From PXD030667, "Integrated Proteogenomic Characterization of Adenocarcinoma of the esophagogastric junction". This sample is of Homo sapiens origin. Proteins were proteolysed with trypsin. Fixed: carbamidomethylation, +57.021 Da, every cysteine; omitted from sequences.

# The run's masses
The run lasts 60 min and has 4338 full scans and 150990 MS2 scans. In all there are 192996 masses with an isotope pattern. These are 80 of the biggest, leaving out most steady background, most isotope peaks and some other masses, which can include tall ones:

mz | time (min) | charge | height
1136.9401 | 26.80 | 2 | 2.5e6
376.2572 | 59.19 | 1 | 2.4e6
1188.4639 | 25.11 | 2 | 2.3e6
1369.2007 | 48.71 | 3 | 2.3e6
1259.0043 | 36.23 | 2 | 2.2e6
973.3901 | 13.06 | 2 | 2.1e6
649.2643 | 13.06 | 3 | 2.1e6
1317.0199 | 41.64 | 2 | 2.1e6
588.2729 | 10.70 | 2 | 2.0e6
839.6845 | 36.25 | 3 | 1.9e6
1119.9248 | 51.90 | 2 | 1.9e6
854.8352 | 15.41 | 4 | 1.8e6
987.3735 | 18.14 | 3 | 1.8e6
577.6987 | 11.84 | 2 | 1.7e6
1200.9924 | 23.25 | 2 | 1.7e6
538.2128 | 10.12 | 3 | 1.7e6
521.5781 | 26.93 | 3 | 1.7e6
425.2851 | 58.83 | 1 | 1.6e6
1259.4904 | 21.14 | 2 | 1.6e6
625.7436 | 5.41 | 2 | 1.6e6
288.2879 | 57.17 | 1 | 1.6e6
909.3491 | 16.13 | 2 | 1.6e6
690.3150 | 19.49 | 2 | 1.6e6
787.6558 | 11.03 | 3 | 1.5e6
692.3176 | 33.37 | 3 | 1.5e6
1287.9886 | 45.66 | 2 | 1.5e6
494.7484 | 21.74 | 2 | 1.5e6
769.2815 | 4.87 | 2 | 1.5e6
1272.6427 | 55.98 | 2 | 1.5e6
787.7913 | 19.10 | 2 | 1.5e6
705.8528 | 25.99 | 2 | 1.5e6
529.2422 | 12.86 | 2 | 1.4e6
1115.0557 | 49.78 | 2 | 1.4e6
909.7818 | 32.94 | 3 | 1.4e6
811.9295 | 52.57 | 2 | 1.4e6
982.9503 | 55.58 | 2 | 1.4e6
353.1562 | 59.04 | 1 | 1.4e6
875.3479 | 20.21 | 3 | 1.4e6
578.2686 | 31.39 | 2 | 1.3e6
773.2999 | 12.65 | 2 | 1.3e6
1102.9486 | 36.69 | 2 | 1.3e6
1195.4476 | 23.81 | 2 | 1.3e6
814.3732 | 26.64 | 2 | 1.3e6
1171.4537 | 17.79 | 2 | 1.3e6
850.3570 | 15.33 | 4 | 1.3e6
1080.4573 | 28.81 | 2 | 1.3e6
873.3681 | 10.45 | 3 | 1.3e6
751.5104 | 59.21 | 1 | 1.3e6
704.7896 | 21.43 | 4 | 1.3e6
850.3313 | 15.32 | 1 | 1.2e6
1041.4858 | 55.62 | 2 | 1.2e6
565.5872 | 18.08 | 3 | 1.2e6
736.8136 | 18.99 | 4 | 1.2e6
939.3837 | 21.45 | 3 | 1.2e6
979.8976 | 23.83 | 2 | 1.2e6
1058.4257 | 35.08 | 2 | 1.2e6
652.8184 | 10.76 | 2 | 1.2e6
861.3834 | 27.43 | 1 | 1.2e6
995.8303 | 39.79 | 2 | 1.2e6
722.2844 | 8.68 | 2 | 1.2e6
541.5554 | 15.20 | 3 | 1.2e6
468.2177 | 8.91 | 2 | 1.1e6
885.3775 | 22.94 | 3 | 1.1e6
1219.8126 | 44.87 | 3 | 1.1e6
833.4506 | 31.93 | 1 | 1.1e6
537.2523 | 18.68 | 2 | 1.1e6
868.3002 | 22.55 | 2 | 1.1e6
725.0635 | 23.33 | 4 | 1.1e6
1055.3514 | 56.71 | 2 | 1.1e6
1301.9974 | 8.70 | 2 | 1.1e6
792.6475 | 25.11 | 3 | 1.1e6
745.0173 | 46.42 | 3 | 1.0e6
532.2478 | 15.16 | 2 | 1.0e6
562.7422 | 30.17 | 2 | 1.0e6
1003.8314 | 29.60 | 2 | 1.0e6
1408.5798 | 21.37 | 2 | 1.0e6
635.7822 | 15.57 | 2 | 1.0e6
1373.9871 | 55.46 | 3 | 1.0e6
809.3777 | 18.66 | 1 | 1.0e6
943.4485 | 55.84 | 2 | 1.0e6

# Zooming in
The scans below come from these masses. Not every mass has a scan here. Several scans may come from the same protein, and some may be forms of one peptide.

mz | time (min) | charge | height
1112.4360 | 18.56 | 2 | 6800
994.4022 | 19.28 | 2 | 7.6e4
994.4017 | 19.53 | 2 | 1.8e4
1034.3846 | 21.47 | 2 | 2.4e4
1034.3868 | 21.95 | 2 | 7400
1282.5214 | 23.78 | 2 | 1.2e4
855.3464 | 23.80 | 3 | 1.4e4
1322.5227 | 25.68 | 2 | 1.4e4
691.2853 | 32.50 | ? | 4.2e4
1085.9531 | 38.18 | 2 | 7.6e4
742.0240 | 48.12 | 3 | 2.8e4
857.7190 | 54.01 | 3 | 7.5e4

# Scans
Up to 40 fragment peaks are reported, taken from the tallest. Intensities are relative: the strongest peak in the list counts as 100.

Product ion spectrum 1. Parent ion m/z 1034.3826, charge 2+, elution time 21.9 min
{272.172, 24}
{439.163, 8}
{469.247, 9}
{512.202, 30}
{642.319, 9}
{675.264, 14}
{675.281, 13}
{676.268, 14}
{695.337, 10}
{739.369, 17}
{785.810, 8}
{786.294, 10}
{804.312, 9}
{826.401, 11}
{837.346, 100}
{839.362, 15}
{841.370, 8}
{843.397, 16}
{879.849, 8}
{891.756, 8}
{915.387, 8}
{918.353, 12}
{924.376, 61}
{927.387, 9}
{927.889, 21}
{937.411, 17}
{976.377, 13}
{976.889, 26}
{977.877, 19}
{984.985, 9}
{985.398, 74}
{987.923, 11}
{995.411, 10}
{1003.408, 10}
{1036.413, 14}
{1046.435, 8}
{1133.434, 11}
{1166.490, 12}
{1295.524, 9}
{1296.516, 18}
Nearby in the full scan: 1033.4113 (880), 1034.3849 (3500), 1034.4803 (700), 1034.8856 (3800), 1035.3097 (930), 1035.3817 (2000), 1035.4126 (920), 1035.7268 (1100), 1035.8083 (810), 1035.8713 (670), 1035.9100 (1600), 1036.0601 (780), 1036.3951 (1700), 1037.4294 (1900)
Potential peptides:
* AAS[Phospho]DGQYENQSPEATS[Phospho]PR [probable]
Fragment matches:
- 272.172: y2
- 439.163: y3
- 512.202: b6-H3PO4
- 642.319: y6-H3PO4
- 675.281: b7-H3PO4
- 739.369: y7-H3PO4
- 804.312: b8-H3PO4
- 826.401: y8-H3PO4
- 837.346: y7
- 879.849: y15 2+
- 918.353: b9-H3PO4
- 924.376: y8
- 985.398: precursor-H3PO4 2+
- 1133.434: b11-H3PO4
- 1166.490: y10
- 1295.524: y11

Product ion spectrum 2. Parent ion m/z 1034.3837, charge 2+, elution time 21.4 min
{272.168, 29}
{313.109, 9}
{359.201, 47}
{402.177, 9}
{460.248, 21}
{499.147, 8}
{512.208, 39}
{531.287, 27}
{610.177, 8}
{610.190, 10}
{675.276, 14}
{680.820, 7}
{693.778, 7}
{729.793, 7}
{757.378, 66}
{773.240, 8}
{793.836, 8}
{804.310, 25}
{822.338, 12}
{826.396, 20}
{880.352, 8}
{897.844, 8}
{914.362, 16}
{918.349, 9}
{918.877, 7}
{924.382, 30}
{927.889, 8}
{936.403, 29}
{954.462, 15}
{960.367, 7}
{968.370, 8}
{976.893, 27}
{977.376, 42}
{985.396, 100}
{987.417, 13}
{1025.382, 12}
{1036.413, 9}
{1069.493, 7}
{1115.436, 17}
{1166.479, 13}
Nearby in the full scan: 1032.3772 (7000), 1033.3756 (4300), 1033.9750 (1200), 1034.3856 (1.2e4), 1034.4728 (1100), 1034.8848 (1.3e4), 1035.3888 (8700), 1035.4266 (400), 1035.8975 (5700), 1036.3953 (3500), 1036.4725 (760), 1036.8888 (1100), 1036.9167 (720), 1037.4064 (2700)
The same precursor as scan 1 and at about the same time. A modification may sit on another residue here, which would move the fragments between the two sites. Shared peaks include that scan's y2, y8 and y10.
Potential peptides:
* AAS[Phospho]DGQYENQS[Phospho]PEATSPR [confident]
Fragment matches:
- 272.168: y2
- 359.201: y3
- 460.248: y4
- 512.208: b6-H3PO4
- 531.287: y5
- 610.190: b6
- 675.276: b7-H3PO4
- 680.820: y12-H3PO4 2+
- 729.793: y12 2+
- 757.378: y7
- 773.240: b7
- 793.836: y13 2+
- 804.310: b8-H3PO4
- 822.338: y14 2+
- 826.396: y8-H3PO4
- 914.362: y16-H3PO4 2+
- 918.349: b9-H3PO4
- 924.382: y8
- 954.462: y9-H3PO4
- 985.396: precursor-H3PO4 2+
- 1025.382: precursor-H2O 2+
- 1166.479: y10

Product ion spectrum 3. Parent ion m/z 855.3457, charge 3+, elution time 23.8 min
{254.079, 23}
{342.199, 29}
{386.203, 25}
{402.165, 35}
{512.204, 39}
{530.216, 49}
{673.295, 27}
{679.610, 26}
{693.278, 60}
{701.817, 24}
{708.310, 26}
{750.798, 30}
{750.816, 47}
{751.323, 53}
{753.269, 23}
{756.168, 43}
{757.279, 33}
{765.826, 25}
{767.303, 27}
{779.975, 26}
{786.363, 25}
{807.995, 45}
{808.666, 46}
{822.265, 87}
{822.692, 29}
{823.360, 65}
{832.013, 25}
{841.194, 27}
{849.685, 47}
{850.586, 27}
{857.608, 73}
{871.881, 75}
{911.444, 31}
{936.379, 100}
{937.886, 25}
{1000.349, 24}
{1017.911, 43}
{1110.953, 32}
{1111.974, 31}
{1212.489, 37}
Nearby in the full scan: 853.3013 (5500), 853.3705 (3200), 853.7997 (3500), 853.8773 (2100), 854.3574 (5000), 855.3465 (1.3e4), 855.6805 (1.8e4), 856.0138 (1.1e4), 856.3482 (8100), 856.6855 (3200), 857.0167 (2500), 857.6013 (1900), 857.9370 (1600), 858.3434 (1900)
Potential peptides:
* AASDGQYENQSPEATS[Phospho]PRS[Phospho]PGVR [unlikely]
* AASDGQYENQS[Phospho]PEATSPRS[Phospho]PGVR [unlikely]
* AASDGQYENQS[Phospho]PEATS[Phospho]PRSPGVR [unlikely]
Too few site-determining ions to place the modification firmly.
Fragment matches (best match):
- 402.165: b5
- 512.204: b6-H2O
- 530.216: b6
- 693.278: b7
- 701.817: y13-H3PO4 2+
- 750.816: y13 2+
- 751.323: y13 2+ 13C
- 807.995: y21 3+
- 822.692: precursor-H3PO4 3+
- 849.685: precursor-NH3 3+
- 871.881: y15 2+
- 936.379: b9
- 1017.911: y17 2+

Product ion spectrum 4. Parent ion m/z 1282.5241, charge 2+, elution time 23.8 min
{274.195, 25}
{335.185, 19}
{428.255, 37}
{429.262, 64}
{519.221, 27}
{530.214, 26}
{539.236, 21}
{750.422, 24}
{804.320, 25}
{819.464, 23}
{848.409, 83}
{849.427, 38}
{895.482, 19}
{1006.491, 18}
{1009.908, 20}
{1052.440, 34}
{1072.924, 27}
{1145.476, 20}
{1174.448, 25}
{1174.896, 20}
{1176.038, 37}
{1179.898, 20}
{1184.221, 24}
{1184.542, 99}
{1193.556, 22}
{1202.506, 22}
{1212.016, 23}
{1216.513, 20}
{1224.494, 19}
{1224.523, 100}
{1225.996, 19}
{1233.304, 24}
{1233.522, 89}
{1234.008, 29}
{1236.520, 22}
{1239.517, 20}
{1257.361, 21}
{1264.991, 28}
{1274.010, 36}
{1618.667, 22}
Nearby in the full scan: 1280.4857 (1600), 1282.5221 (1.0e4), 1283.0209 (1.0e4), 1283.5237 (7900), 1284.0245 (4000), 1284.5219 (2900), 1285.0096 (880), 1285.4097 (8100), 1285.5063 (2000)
Potential peptides:
* AASDGQYENQSPEATS[Phospho]PRS[Phospho]PGVR [possible]
* AASDGQYENQS[Phospho]PEATSPRS[Phospho]PGVR [unlikely]
* AAS[Phospho]DGQYENQSPEATSPRS[Phospho]PGVR [unlikely]
Too few site-determining ions to place the modification firmly.
Fragment matches (best match):
- 428.255: y4
- 530.214: b6
- 750.422: y7-H3PO4
- 804.320: b8-H2O
- 848.409: y7
- 1072.924: y18-H2O 2+
- 1202.506: y21-H2O 2+
- 1233.522: precursor-H3PO4 2+
- 1274.010: precursor-NH3 2+
- 1618.667: b16-H3PO4

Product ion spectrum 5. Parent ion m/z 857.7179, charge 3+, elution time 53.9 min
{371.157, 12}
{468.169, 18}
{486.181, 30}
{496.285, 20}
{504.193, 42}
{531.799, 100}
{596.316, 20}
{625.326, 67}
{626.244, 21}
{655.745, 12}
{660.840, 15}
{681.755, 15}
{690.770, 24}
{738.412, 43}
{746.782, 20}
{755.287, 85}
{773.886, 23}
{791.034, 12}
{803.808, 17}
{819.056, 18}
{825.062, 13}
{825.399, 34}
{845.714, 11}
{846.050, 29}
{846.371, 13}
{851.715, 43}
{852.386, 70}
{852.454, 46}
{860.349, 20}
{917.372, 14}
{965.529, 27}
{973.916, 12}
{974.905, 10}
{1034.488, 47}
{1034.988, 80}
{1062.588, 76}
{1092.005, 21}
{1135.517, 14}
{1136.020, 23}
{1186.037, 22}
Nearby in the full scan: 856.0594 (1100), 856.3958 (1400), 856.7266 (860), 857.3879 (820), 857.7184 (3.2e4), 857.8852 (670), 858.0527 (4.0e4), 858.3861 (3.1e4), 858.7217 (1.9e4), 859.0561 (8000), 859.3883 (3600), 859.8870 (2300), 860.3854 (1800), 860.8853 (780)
Potential peptides:
* EATSDPSRT[Phospho]PEEEPLNLEGLVAH [likely]
* EATSDPS[Phospho]RTPEEEPLNLEGLVAH [unlikely]
Too few site-determining ions to place the modification firmly.
Fragment matches (best match):
- 371.157: b4-H2O
- 486.181: b5-H2O
- 496.285: y5
- 504.193: b5
- 531.799: y10 2+
- 596.316: y11 2+
- 625.326: y6
- 626.244: b11 2+
- 660.840: y12 2+
- 681.755: b12-H2O 2+
- 690.770: b12 2+
- 738.412: y7
- 746.782: b13-NH3 2+
- 755.287: b13 2+
- 773.886: y14 2+
- 803.808: b14 2+
- 825.062: precursor-H3PO4 3+
- 825.399: precursor-H3PO4 3+ 13C
- 851.715: precursor-H2O 3+
- 852.454: y8
- 860.349: b15 2+
- 917.372: b16 2+
- 965.529: y9
- 973.916: b17 2+
- 1034.488: y18 2+
- 1034.988: y18 2+ 13C
- 1062.588: y10
- 1092.005: y19 2+
- 1135.517: y20 2+
- 1136.020: y20 2+ 13C
- 1186.037: y21 2+

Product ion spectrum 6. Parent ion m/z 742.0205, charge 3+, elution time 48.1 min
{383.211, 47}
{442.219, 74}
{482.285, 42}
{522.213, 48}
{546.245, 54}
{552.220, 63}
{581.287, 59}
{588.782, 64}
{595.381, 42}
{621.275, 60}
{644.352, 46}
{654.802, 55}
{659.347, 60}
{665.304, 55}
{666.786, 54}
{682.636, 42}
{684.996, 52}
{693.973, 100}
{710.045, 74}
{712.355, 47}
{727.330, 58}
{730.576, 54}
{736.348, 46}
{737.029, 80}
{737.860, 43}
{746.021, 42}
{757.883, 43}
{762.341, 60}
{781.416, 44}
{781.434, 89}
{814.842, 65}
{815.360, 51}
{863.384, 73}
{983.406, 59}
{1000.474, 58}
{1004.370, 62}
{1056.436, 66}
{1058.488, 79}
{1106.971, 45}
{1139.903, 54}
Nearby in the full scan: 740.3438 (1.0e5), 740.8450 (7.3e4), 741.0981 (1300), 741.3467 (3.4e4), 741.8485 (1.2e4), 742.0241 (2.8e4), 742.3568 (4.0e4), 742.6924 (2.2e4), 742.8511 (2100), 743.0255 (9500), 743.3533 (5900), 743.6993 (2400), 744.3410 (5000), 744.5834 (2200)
Potential peptides:
* PSRT[Phospho]PEEEPLNLEGLVAHR [unlikely]
* PS[Phospho]RTPEEEPLNLEGLVAHR [unlikely]
Too few site-determining ions to place the modification firmly.
Fragment matches (best match):
- 383.211: y3
- 482.285: y4
- 522.213: b4
- 552.220: b9 2+
- 736.348: precursor-NH3 3+
- 737.860: b13-H3PO4 2+
- 781.434: y7
- 815.360: b14 2+
- 863.384: b15-NH3 2+

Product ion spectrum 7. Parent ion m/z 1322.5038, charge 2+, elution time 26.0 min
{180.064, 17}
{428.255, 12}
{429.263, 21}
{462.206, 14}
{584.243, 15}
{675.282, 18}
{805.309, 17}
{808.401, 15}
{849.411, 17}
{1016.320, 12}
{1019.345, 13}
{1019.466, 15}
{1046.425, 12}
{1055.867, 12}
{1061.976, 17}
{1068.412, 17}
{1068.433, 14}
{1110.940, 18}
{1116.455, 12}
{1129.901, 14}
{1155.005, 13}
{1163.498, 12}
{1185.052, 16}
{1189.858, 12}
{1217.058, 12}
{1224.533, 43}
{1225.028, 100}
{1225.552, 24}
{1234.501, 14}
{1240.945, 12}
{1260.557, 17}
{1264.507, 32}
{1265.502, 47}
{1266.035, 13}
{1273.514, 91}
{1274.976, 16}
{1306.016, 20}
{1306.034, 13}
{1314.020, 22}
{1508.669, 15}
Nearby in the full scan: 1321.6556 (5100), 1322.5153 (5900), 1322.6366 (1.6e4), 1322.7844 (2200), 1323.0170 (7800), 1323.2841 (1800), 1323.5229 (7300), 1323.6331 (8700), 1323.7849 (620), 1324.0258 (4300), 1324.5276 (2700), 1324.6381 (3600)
Potential peptides:
* AAS[Phospho]DGQYENQS[Phospho]PEATSPRS[Phospho]PGVR [unlikely]
* AAS[Phospho]DGQYENQSPEATS[Phospho]PRS[Phospho]PGVR [unlikely]
* AAS[Phospho]DGQYENQS[Phospho]PEATS[Phospho]PRSPGVR [unlikely]
Too few site-determining ions to place the modification firmly.
Fragment matches (best match):
- 428.255: y4
- 675.282: b7-H3PO4
- 1016.320: b9
- 1019.466: y9-NH3
- 1046.425: b10-H3PO4
- 1273.514: precursor-H3PO4 2+
- 1314.020: precursor-NH3 2+

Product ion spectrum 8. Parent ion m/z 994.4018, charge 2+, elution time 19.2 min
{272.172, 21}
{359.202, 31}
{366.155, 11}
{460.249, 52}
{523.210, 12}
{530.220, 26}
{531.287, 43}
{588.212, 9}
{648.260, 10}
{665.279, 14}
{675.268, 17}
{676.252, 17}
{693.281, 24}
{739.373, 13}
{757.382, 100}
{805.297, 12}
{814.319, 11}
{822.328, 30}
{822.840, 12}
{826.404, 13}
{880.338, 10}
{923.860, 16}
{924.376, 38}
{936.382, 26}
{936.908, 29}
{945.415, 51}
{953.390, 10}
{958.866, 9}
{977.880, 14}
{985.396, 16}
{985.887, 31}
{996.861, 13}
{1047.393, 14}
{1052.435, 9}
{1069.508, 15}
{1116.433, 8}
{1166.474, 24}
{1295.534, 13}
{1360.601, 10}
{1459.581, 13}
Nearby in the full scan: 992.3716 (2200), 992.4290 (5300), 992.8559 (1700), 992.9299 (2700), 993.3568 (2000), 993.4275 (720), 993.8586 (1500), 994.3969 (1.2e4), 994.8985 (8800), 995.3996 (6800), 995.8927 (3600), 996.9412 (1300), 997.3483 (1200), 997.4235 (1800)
Against scan 1, the neutral mass is about 79.96 Da lighter. Shared peaks include scan 1's y2, y8, y10 and y11. Moved by the same mass: scan 1's y3 to 359.202, y7 to 757.382.
Potential peptides:
* AASDGQYENQS[Phospho]PEATSPR [confident]
Fragment matches:
- 272.172: y2
- 359.202: y3
- 460.249: y4
- 530.220: b6
- 531.287: y5
- 648.260: y11 2+
- 675.268: b7-H2O
- 676.252: b7-NH3
- 693.281: b7
- 739.373: y7-H2O
- 757.382: y7
- 805.297: b8-NH3
- 822.328: b8
- 826.404: y8-H3PO4
- 924.376: y8
- 936.382: b9
- 945.415: precursor-H3PO4 2+
- 985.396: precursor-H2O 2+
- 985.887: precursor-NH3 2+
- 1047.393: b10-NH3
- 1052.435: y9
- 1166.474: y10
- 1295.534: y11
- 1360.601: y12-H3PO4

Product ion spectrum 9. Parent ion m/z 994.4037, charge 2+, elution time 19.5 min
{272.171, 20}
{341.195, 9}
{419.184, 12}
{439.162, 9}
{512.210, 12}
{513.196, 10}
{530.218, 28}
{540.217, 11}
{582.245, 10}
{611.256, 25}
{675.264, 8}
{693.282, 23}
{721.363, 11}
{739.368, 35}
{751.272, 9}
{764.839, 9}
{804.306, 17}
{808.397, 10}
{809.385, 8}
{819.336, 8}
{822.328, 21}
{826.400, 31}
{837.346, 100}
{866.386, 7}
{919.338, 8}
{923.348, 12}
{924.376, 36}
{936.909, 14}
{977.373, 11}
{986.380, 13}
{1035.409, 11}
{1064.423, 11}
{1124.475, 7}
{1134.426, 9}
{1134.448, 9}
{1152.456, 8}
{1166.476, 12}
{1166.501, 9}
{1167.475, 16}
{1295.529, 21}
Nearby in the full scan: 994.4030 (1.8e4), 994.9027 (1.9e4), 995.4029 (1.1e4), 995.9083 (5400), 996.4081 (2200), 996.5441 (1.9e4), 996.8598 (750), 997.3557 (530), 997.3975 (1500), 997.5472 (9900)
The same precursor as scan 8 and at about the same time. A modification may sit on another residue here, which would move the fragments between the two sites. The peaks in common include scan 8's b6, b7, b8, y2, y8, y10 and y11.
Potential peptides:
* AASDGQYENQSPEATS[Phospho]PR [confident]
Fragment matches:
- 272.171: y2
- 341.195: y3-H3PO4
- 439.162: y3
- 512.210: b6-H2O
- 513.196: b6-NH3
- 530.218: b6
- 540.217: y4
- 611.256: y5
- 675.264: b7-H2O
- 693.282: b7
- 739.368: y7-H3PO4
- 804.306: b8-H2O
- 819.336: y7-H2O
- 822.328: b8
- 826.400: y8-H3PO4
- 837.346: y7
- 919.338: b9-NH3
- 924.376: y8
- 1035.409: y9-NH3
- 1064.423: b10
- 1134.426: b11-NH3
- 1166.476: y10
- 1167.475: y10 13C
- 1295.529: y11

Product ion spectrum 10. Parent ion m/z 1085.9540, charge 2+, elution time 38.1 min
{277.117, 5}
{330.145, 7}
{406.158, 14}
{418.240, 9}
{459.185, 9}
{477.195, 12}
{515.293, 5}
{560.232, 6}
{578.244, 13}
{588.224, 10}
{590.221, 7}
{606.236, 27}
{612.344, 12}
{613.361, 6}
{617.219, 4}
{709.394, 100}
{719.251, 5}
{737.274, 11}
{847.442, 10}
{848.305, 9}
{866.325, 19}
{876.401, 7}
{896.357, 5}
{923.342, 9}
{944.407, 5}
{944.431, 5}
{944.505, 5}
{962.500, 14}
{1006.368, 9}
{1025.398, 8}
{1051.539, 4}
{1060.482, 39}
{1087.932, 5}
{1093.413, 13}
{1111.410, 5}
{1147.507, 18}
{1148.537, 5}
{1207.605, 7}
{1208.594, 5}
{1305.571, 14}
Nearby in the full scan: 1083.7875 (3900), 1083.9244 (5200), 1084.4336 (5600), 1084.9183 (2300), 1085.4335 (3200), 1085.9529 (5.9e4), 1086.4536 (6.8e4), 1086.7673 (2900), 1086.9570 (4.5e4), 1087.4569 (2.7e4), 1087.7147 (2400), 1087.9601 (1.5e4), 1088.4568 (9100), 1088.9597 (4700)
Potential peptides:
* EAFEEMEGTSPSS[Phospho]PPPSGVR [probable]
Fragment matches:
- 277.117: int FE
- 330.145: b3-H2O
- 406.158: int FEE
- 418.240: y4
- 459.185: b4-H2O
- 477.195: b4
- 515.293: y5
- 578.244: a5
- 588.224: b5-H2O
- 606.236: b5
- 612.344: y6
- 709.394: y7
- 737.274: b6
- 848.305: b7-H2O
- 866.325: b7
- 876.401: y8
- 923.342: b8
- 962.500: y10-H3PO4
- 1006.368: b9-H2O
- 1060.482: y10
- 1093.413: b10-H2O
- 1111.410: b10
- 1147.507: y11
- 1207.605: y13-H3PO4
- 1305.571: y13

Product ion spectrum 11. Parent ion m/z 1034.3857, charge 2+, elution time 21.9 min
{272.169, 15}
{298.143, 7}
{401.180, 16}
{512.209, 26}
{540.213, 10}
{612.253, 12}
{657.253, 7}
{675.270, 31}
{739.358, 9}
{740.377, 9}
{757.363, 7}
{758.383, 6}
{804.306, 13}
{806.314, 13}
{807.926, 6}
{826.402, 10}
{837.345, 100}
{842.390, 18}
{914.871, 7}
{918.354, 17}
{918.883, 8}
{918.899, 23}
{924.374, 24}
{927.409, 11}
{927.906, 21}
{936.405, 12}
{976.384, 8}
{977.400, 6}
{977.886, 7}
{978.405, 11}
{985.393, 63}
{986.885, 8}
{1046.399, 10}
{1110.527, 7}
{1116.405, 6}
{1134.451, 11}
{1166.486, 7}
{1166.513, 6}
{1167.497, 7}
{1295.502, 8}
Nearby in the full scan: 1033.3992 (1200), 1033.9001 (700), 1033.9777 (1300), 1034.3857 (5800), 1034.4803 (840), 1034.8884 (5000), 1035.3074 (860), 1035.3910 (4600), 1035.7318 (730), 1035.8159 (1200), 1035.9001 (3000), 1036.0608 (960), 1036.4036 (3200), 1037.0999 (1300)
Same precursor as scan 2 and at about the same time. A modification may sit on another residue here, which would move the fragments between the two sites. Shared peaks include scan 2's y2, y8 and y10.
Potential peptides:
* AAS[Phospho]DGQYENQSPEATS[Phospho]PR [probable]
Fragment matches:
- 272.169: y2
- 512.209: b6-H3PO4
- 540.213: y4
- 675.270: b7-H3PO4
- 739.358: y7-H3PO4
- 804.306: b8-H3PO4
- 826.402: y8-H3PO4
- 837.345: y7
- 918.354: b9-H3PO4
- 924.374: y8
- 985.393: precursor-H3PO4 2+
- 1046.399: b10-H3PO4
- 1166.486: y10
- 1167.497: y10 13C
- 1295.502: y11

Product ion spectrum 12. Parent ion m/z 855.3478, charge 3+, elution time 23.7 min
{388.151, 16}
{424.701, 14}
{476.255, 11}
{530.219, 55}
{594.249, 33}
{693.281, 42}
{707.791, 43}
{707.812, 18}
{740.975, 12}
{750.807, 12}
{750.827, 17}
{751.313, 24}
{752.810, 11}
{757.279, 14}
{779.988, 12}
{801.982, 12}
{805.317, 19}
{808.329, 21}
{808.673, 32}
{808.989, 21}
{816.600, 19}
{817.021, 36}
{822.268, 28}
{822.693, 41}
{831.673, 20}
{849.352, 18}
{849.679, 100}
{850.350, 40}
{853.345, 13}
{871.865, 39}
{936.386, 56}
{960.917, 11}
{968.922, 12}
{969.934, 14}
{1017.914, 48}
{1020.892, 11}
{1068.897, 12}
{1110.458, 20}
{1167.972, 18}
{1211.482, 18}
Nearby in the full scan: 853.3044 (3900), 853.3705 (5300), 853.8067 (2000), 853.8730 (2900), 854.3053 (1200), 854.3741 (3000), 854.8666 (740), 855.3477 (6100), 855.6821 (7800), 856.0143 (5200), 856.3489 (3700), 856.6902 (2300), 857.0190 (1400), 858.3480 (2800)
Potential peptides:
* AASDGQYENQSPEATS[Phospho]PRS[Phospho]PGVR [possible]
* AASDGQYENQS[Phospho]PEATSPRS[Phospho]PGVR [unlikely]
* AASDGQYENQS[Phospho]PEATS[Phospho]PRSPGVR [unlikely]
* AASDGQYENQSPEAT[Phospho]SPRS[Phospho]PGVR [unlikely]
Too few site-determining ions to place the modification firmly.
Fragment matches (best match):
- 530.219: b6
- 594.249: y10 2+
- 693.281: b7
- 750.807: y13 2+
- 822.693: precursor-H3PO4 3+
- 831.673: y22 3+
- 849.352: precursor-H2O 3+
- 849.679: precursor-NH3 3+
- 871.865: y15 2+
- 968.922: y17-H3PO4 2+
- 1017.914: y17 2+
- 1068.897: b19 2+
- 1110.458: y19 2+
- 1167.972: y20 2+
- 1211.482: y21 2+

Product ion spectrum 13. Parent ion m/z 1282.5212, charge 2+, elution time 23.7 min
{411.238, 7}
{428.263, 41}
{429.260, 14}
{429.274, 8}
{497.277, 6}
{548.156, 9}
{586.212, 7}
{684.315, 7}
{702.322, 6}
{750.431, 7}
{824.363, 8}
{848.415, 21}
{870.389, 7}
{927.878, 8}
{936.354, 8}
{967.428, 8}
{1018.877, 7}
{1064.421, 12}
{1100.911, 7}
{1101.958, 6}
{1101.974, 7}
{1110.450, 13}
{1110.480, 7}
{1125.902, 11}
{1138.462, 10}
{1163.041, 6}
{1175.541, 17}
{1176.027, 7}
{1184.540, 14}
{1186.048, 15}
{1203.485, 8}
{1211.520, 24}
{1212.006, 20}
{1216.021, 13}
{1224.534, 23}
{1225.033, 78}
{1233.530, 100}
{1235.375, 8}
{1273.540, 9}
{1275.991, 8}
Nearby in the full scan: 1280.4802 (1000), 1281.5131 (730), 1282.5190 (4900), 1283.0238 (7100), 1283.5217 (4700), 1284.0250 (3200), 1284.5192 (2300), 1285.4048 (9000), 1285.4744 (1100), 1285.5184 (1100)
Potential peptides:
* AASDGQYENQSPEATS[Phospho]PRS[Phospho]PGVR [possible]
* AASDGQYENQS[Phospho]PEATSPRS[Phospho]PGVR [unlikely]
Too few site-determining ions to place the modification firmly.
Fragment matches (best match):
- 411.238: y4-NH3
- 428.263: y4
- 497.277: y5-H3PO4
- 750.431: y7-H3PO4
- 848.415: y7
- 927.878: y16-NH3 2+
- 936.354: b9
- 1064.421: b10
- 1101.958: y19-NH3 2+
- 1110.450: y19 2+
- 1233.530: precursor-H3PO4 2+
- 1273.540: precursor-H2O 2+

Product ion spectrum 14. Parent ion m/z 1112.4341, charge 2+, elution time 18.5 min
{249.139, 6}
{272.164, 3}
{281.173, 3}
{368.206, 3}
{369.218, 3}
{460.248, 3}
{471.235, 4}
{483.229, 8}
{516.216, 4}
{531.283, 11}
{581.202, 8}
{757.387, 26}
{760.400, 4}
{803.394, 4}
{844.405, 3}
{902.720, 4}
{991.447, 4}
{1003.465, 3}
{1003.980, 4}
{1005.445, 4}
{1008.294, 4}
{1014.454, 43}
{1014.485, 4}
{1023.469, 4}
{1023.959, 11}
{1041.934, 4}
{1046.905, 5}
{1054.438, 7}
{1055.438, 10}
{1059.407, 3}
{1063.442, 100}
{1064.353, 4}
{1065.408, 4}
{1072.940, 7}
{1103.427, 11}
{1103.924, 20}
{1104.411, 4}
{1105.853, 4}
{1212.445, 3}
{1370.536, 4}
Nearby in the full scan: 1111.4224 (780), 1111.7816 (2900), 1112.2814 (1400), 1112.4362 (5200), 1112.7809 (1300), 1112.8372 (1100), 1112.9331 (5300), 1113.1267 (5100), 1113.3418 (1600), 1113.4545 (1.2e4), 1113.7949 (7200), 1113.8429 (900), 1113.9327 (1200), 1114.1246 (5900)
Potential peptides:
* RAAS[Phospho]DGQYENQS[Phospho]PEATSPR [possible]
* RAAS[Phospho]DGQY[Phospho]ENQSPEATSPR [possible]
Too few site-determining ions to place the modification firmly.
Fragment matches (best match):
- 281.173: b3-H2O
- 368.206: b4-H3PO4
- 460.248: y4
- 483.229: b5-H3PO4
- 531.283: y5
- 581.202: b5
- 757.387: y7
- 1063.442: precursor-H3PO4 2+
- 1103.427: precursor-H2O 2+
- 1103.924: precursor-NH3 2+

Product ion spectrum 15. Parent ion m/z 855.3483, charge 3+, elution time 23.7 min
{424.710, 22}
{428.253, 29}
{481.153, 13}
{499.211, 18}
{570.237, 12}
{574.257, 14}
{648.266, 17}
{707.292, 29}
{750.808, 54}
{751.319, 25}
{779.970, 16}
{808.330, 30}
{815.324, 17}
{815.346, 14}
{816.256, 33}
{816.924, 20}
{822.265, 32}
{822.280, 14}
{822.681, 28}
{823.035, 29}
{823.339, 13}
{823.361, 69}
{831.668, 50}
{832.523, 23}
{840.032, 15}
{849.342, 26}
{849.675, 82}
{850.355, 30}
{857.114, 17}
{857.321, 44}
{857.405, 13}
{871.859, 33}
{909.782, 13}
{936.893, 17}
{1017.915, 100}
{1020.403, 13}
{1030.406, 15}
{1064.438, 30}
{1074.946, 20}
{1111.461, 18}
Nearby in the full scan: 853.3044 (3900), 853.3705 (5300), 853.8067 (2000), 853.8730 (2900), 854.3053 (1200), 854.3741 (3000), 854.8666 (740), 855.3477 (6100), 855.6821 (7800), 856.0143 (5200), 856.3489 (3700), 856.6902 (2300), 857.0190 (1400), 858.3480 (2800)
Potential peptides:
* AASDGQYENQSPEATS[Phospho]PRS[Phospho]PGVR [likely]
* AASDGQYENQSPEAT[Phospho]SPRS[Phospho]PGVR [unlikely]
Too few site-determining ions to place the modification firmly.
Fragment matches (best match):
- 424.710: y7 2+
- 428.253: y4
- 499.211: y8-H2O 2+
- 707.292: y12 2+
- 750.808: y13 2+
- 822.681: precursor-H3PO4 3+
- 831.668: y22 3+
- 849.342: precursor-H2O 3+
- 849.675: precursor-NH3 3+
- 871.859: y15 2+
- 1017.915: y17 2+
- 1064.438: b10

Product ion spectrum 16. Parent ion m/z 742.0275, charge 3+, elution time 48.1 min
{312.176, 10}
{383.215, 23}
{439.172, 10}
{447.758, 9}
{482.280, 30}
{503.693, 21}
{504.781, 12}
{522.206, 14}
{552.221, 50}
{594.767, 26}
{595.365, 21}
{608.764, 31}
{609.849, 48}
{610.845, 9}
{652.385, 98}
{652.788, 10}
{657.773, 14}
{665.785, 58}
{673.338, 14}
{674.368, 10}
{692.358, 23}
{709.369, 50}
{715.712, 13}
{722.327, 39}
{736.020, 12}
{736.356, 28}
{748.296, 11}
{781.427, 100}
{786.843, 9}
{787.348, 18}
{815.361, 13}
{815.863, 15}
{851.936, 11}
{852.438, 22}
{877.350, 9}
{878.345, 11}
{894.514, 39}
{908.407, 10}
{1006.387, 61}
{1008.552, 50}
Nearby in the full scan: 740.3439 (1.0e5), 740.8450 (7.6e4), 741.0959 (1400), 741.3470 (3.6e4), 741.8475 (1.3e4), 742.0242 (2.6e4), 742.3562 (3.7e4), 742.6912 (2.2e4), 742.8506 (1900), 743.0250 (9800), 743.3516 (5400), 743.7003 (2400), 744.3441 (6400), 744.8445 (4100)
Potential peptides:
* PSRT[Phospho]PEEEPLNLEGLVAHR [possible]
* PS[Phospho]RTPEEEPLNLEGLVAHR [possible]
Too few site-determining ions to place the modification firmly.
Fragment matches (best match):
- 312.176: y2
- 383.215: y3
- 439.172: b7 2+
- 447.758: y8 2+
- 482.280: y4
- 503.693: b8 2+
- 504.781: y9 2+
- 522.206: b4
- 552.221: b9 2+
- 595.365: y5
- 608.764: b10 2+
- 609.849: y11 2+
- 652.385: y6
- 665.785: b11 2+
- 673.338: b12-H3PO4 2+
- 674.368: y12 2+
- 709.369: precursor-H3PO4 3+
- 722.327: b12 2+
- 736.020: precursor-H2O 3+
- 736.356: precursor-NH3 3+
- 748.296: b6
- 781.427: y7
- 786.843: b13 2+
- 815.361: b14 2+
- 815.863: b14 2+ 13C
- 851.936: y15 2+
- 852.438: y15 2+ 13C
- 877.350: b7
- 894.514: y8
- 908.407: b8-H3PO4
- 1006.387: b8
- 1008.552: y9

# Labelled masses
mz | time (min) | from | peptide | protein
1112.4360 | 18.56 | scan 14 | RAAS[Phospho]DGQYENQS[Phospho]PEATSPR (site uncertain) | TNS1
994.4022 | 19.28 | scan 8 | AASDGQYENQS[Phospho]PEATSPR | TNS1
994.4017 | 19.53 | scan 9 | AASDGQYENQSPEATS[Phospho]PR | TNS1
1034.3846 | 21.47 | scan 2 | AAS[Phospho]DGQYENQS[Phospho]PEATSPR | TNS1
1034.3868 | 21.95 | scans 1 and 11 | AAS[Phospho]DGQYENQSPEATS[Phospho]PR | TNS1
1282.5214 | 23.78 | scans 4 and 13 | AASDGQYENQSPEATS[Phospho]PRS[Phospho]PGVR (site uncertain) | TNS1
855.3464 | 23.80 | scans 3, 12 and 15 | AASDGQYENQSPEATS[Phospho]PRS[Phospho]PGVR (site uncertain) | TNS1
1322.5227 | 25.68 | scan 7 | AAS[Phospho]DGQYENQS[Phospho]PEATSPRS[Phospho]PGVR (only a guess) | TNS1, if the peptide is right
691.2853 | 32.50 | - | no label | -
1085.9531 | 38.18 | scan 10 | EAFEEMEGTSPSS[Phospho]PPPSGVR | TNS1
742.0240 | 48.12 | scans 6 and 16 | PSRT[Phospho]PEEEPLNLEGLVAHR (site uncertain) | TNS1
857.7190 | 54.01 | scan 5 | EATSDPSRT[Phospho]PEEEPLNLEGLVAH (site uncertain) | TNS1

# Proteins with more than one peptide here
- Scans 1, 2, 5, 8, 9, 10, 11, 12, 13, 14, 15 and 16: 6 peptides of Tensin-1 (TNS1, Q9HBL0). These scans cover residues 977-1000, 1021-1044 and 1076-1095 of its 1839 residues. Scans 3, 4, 6 and 7 may belong here too.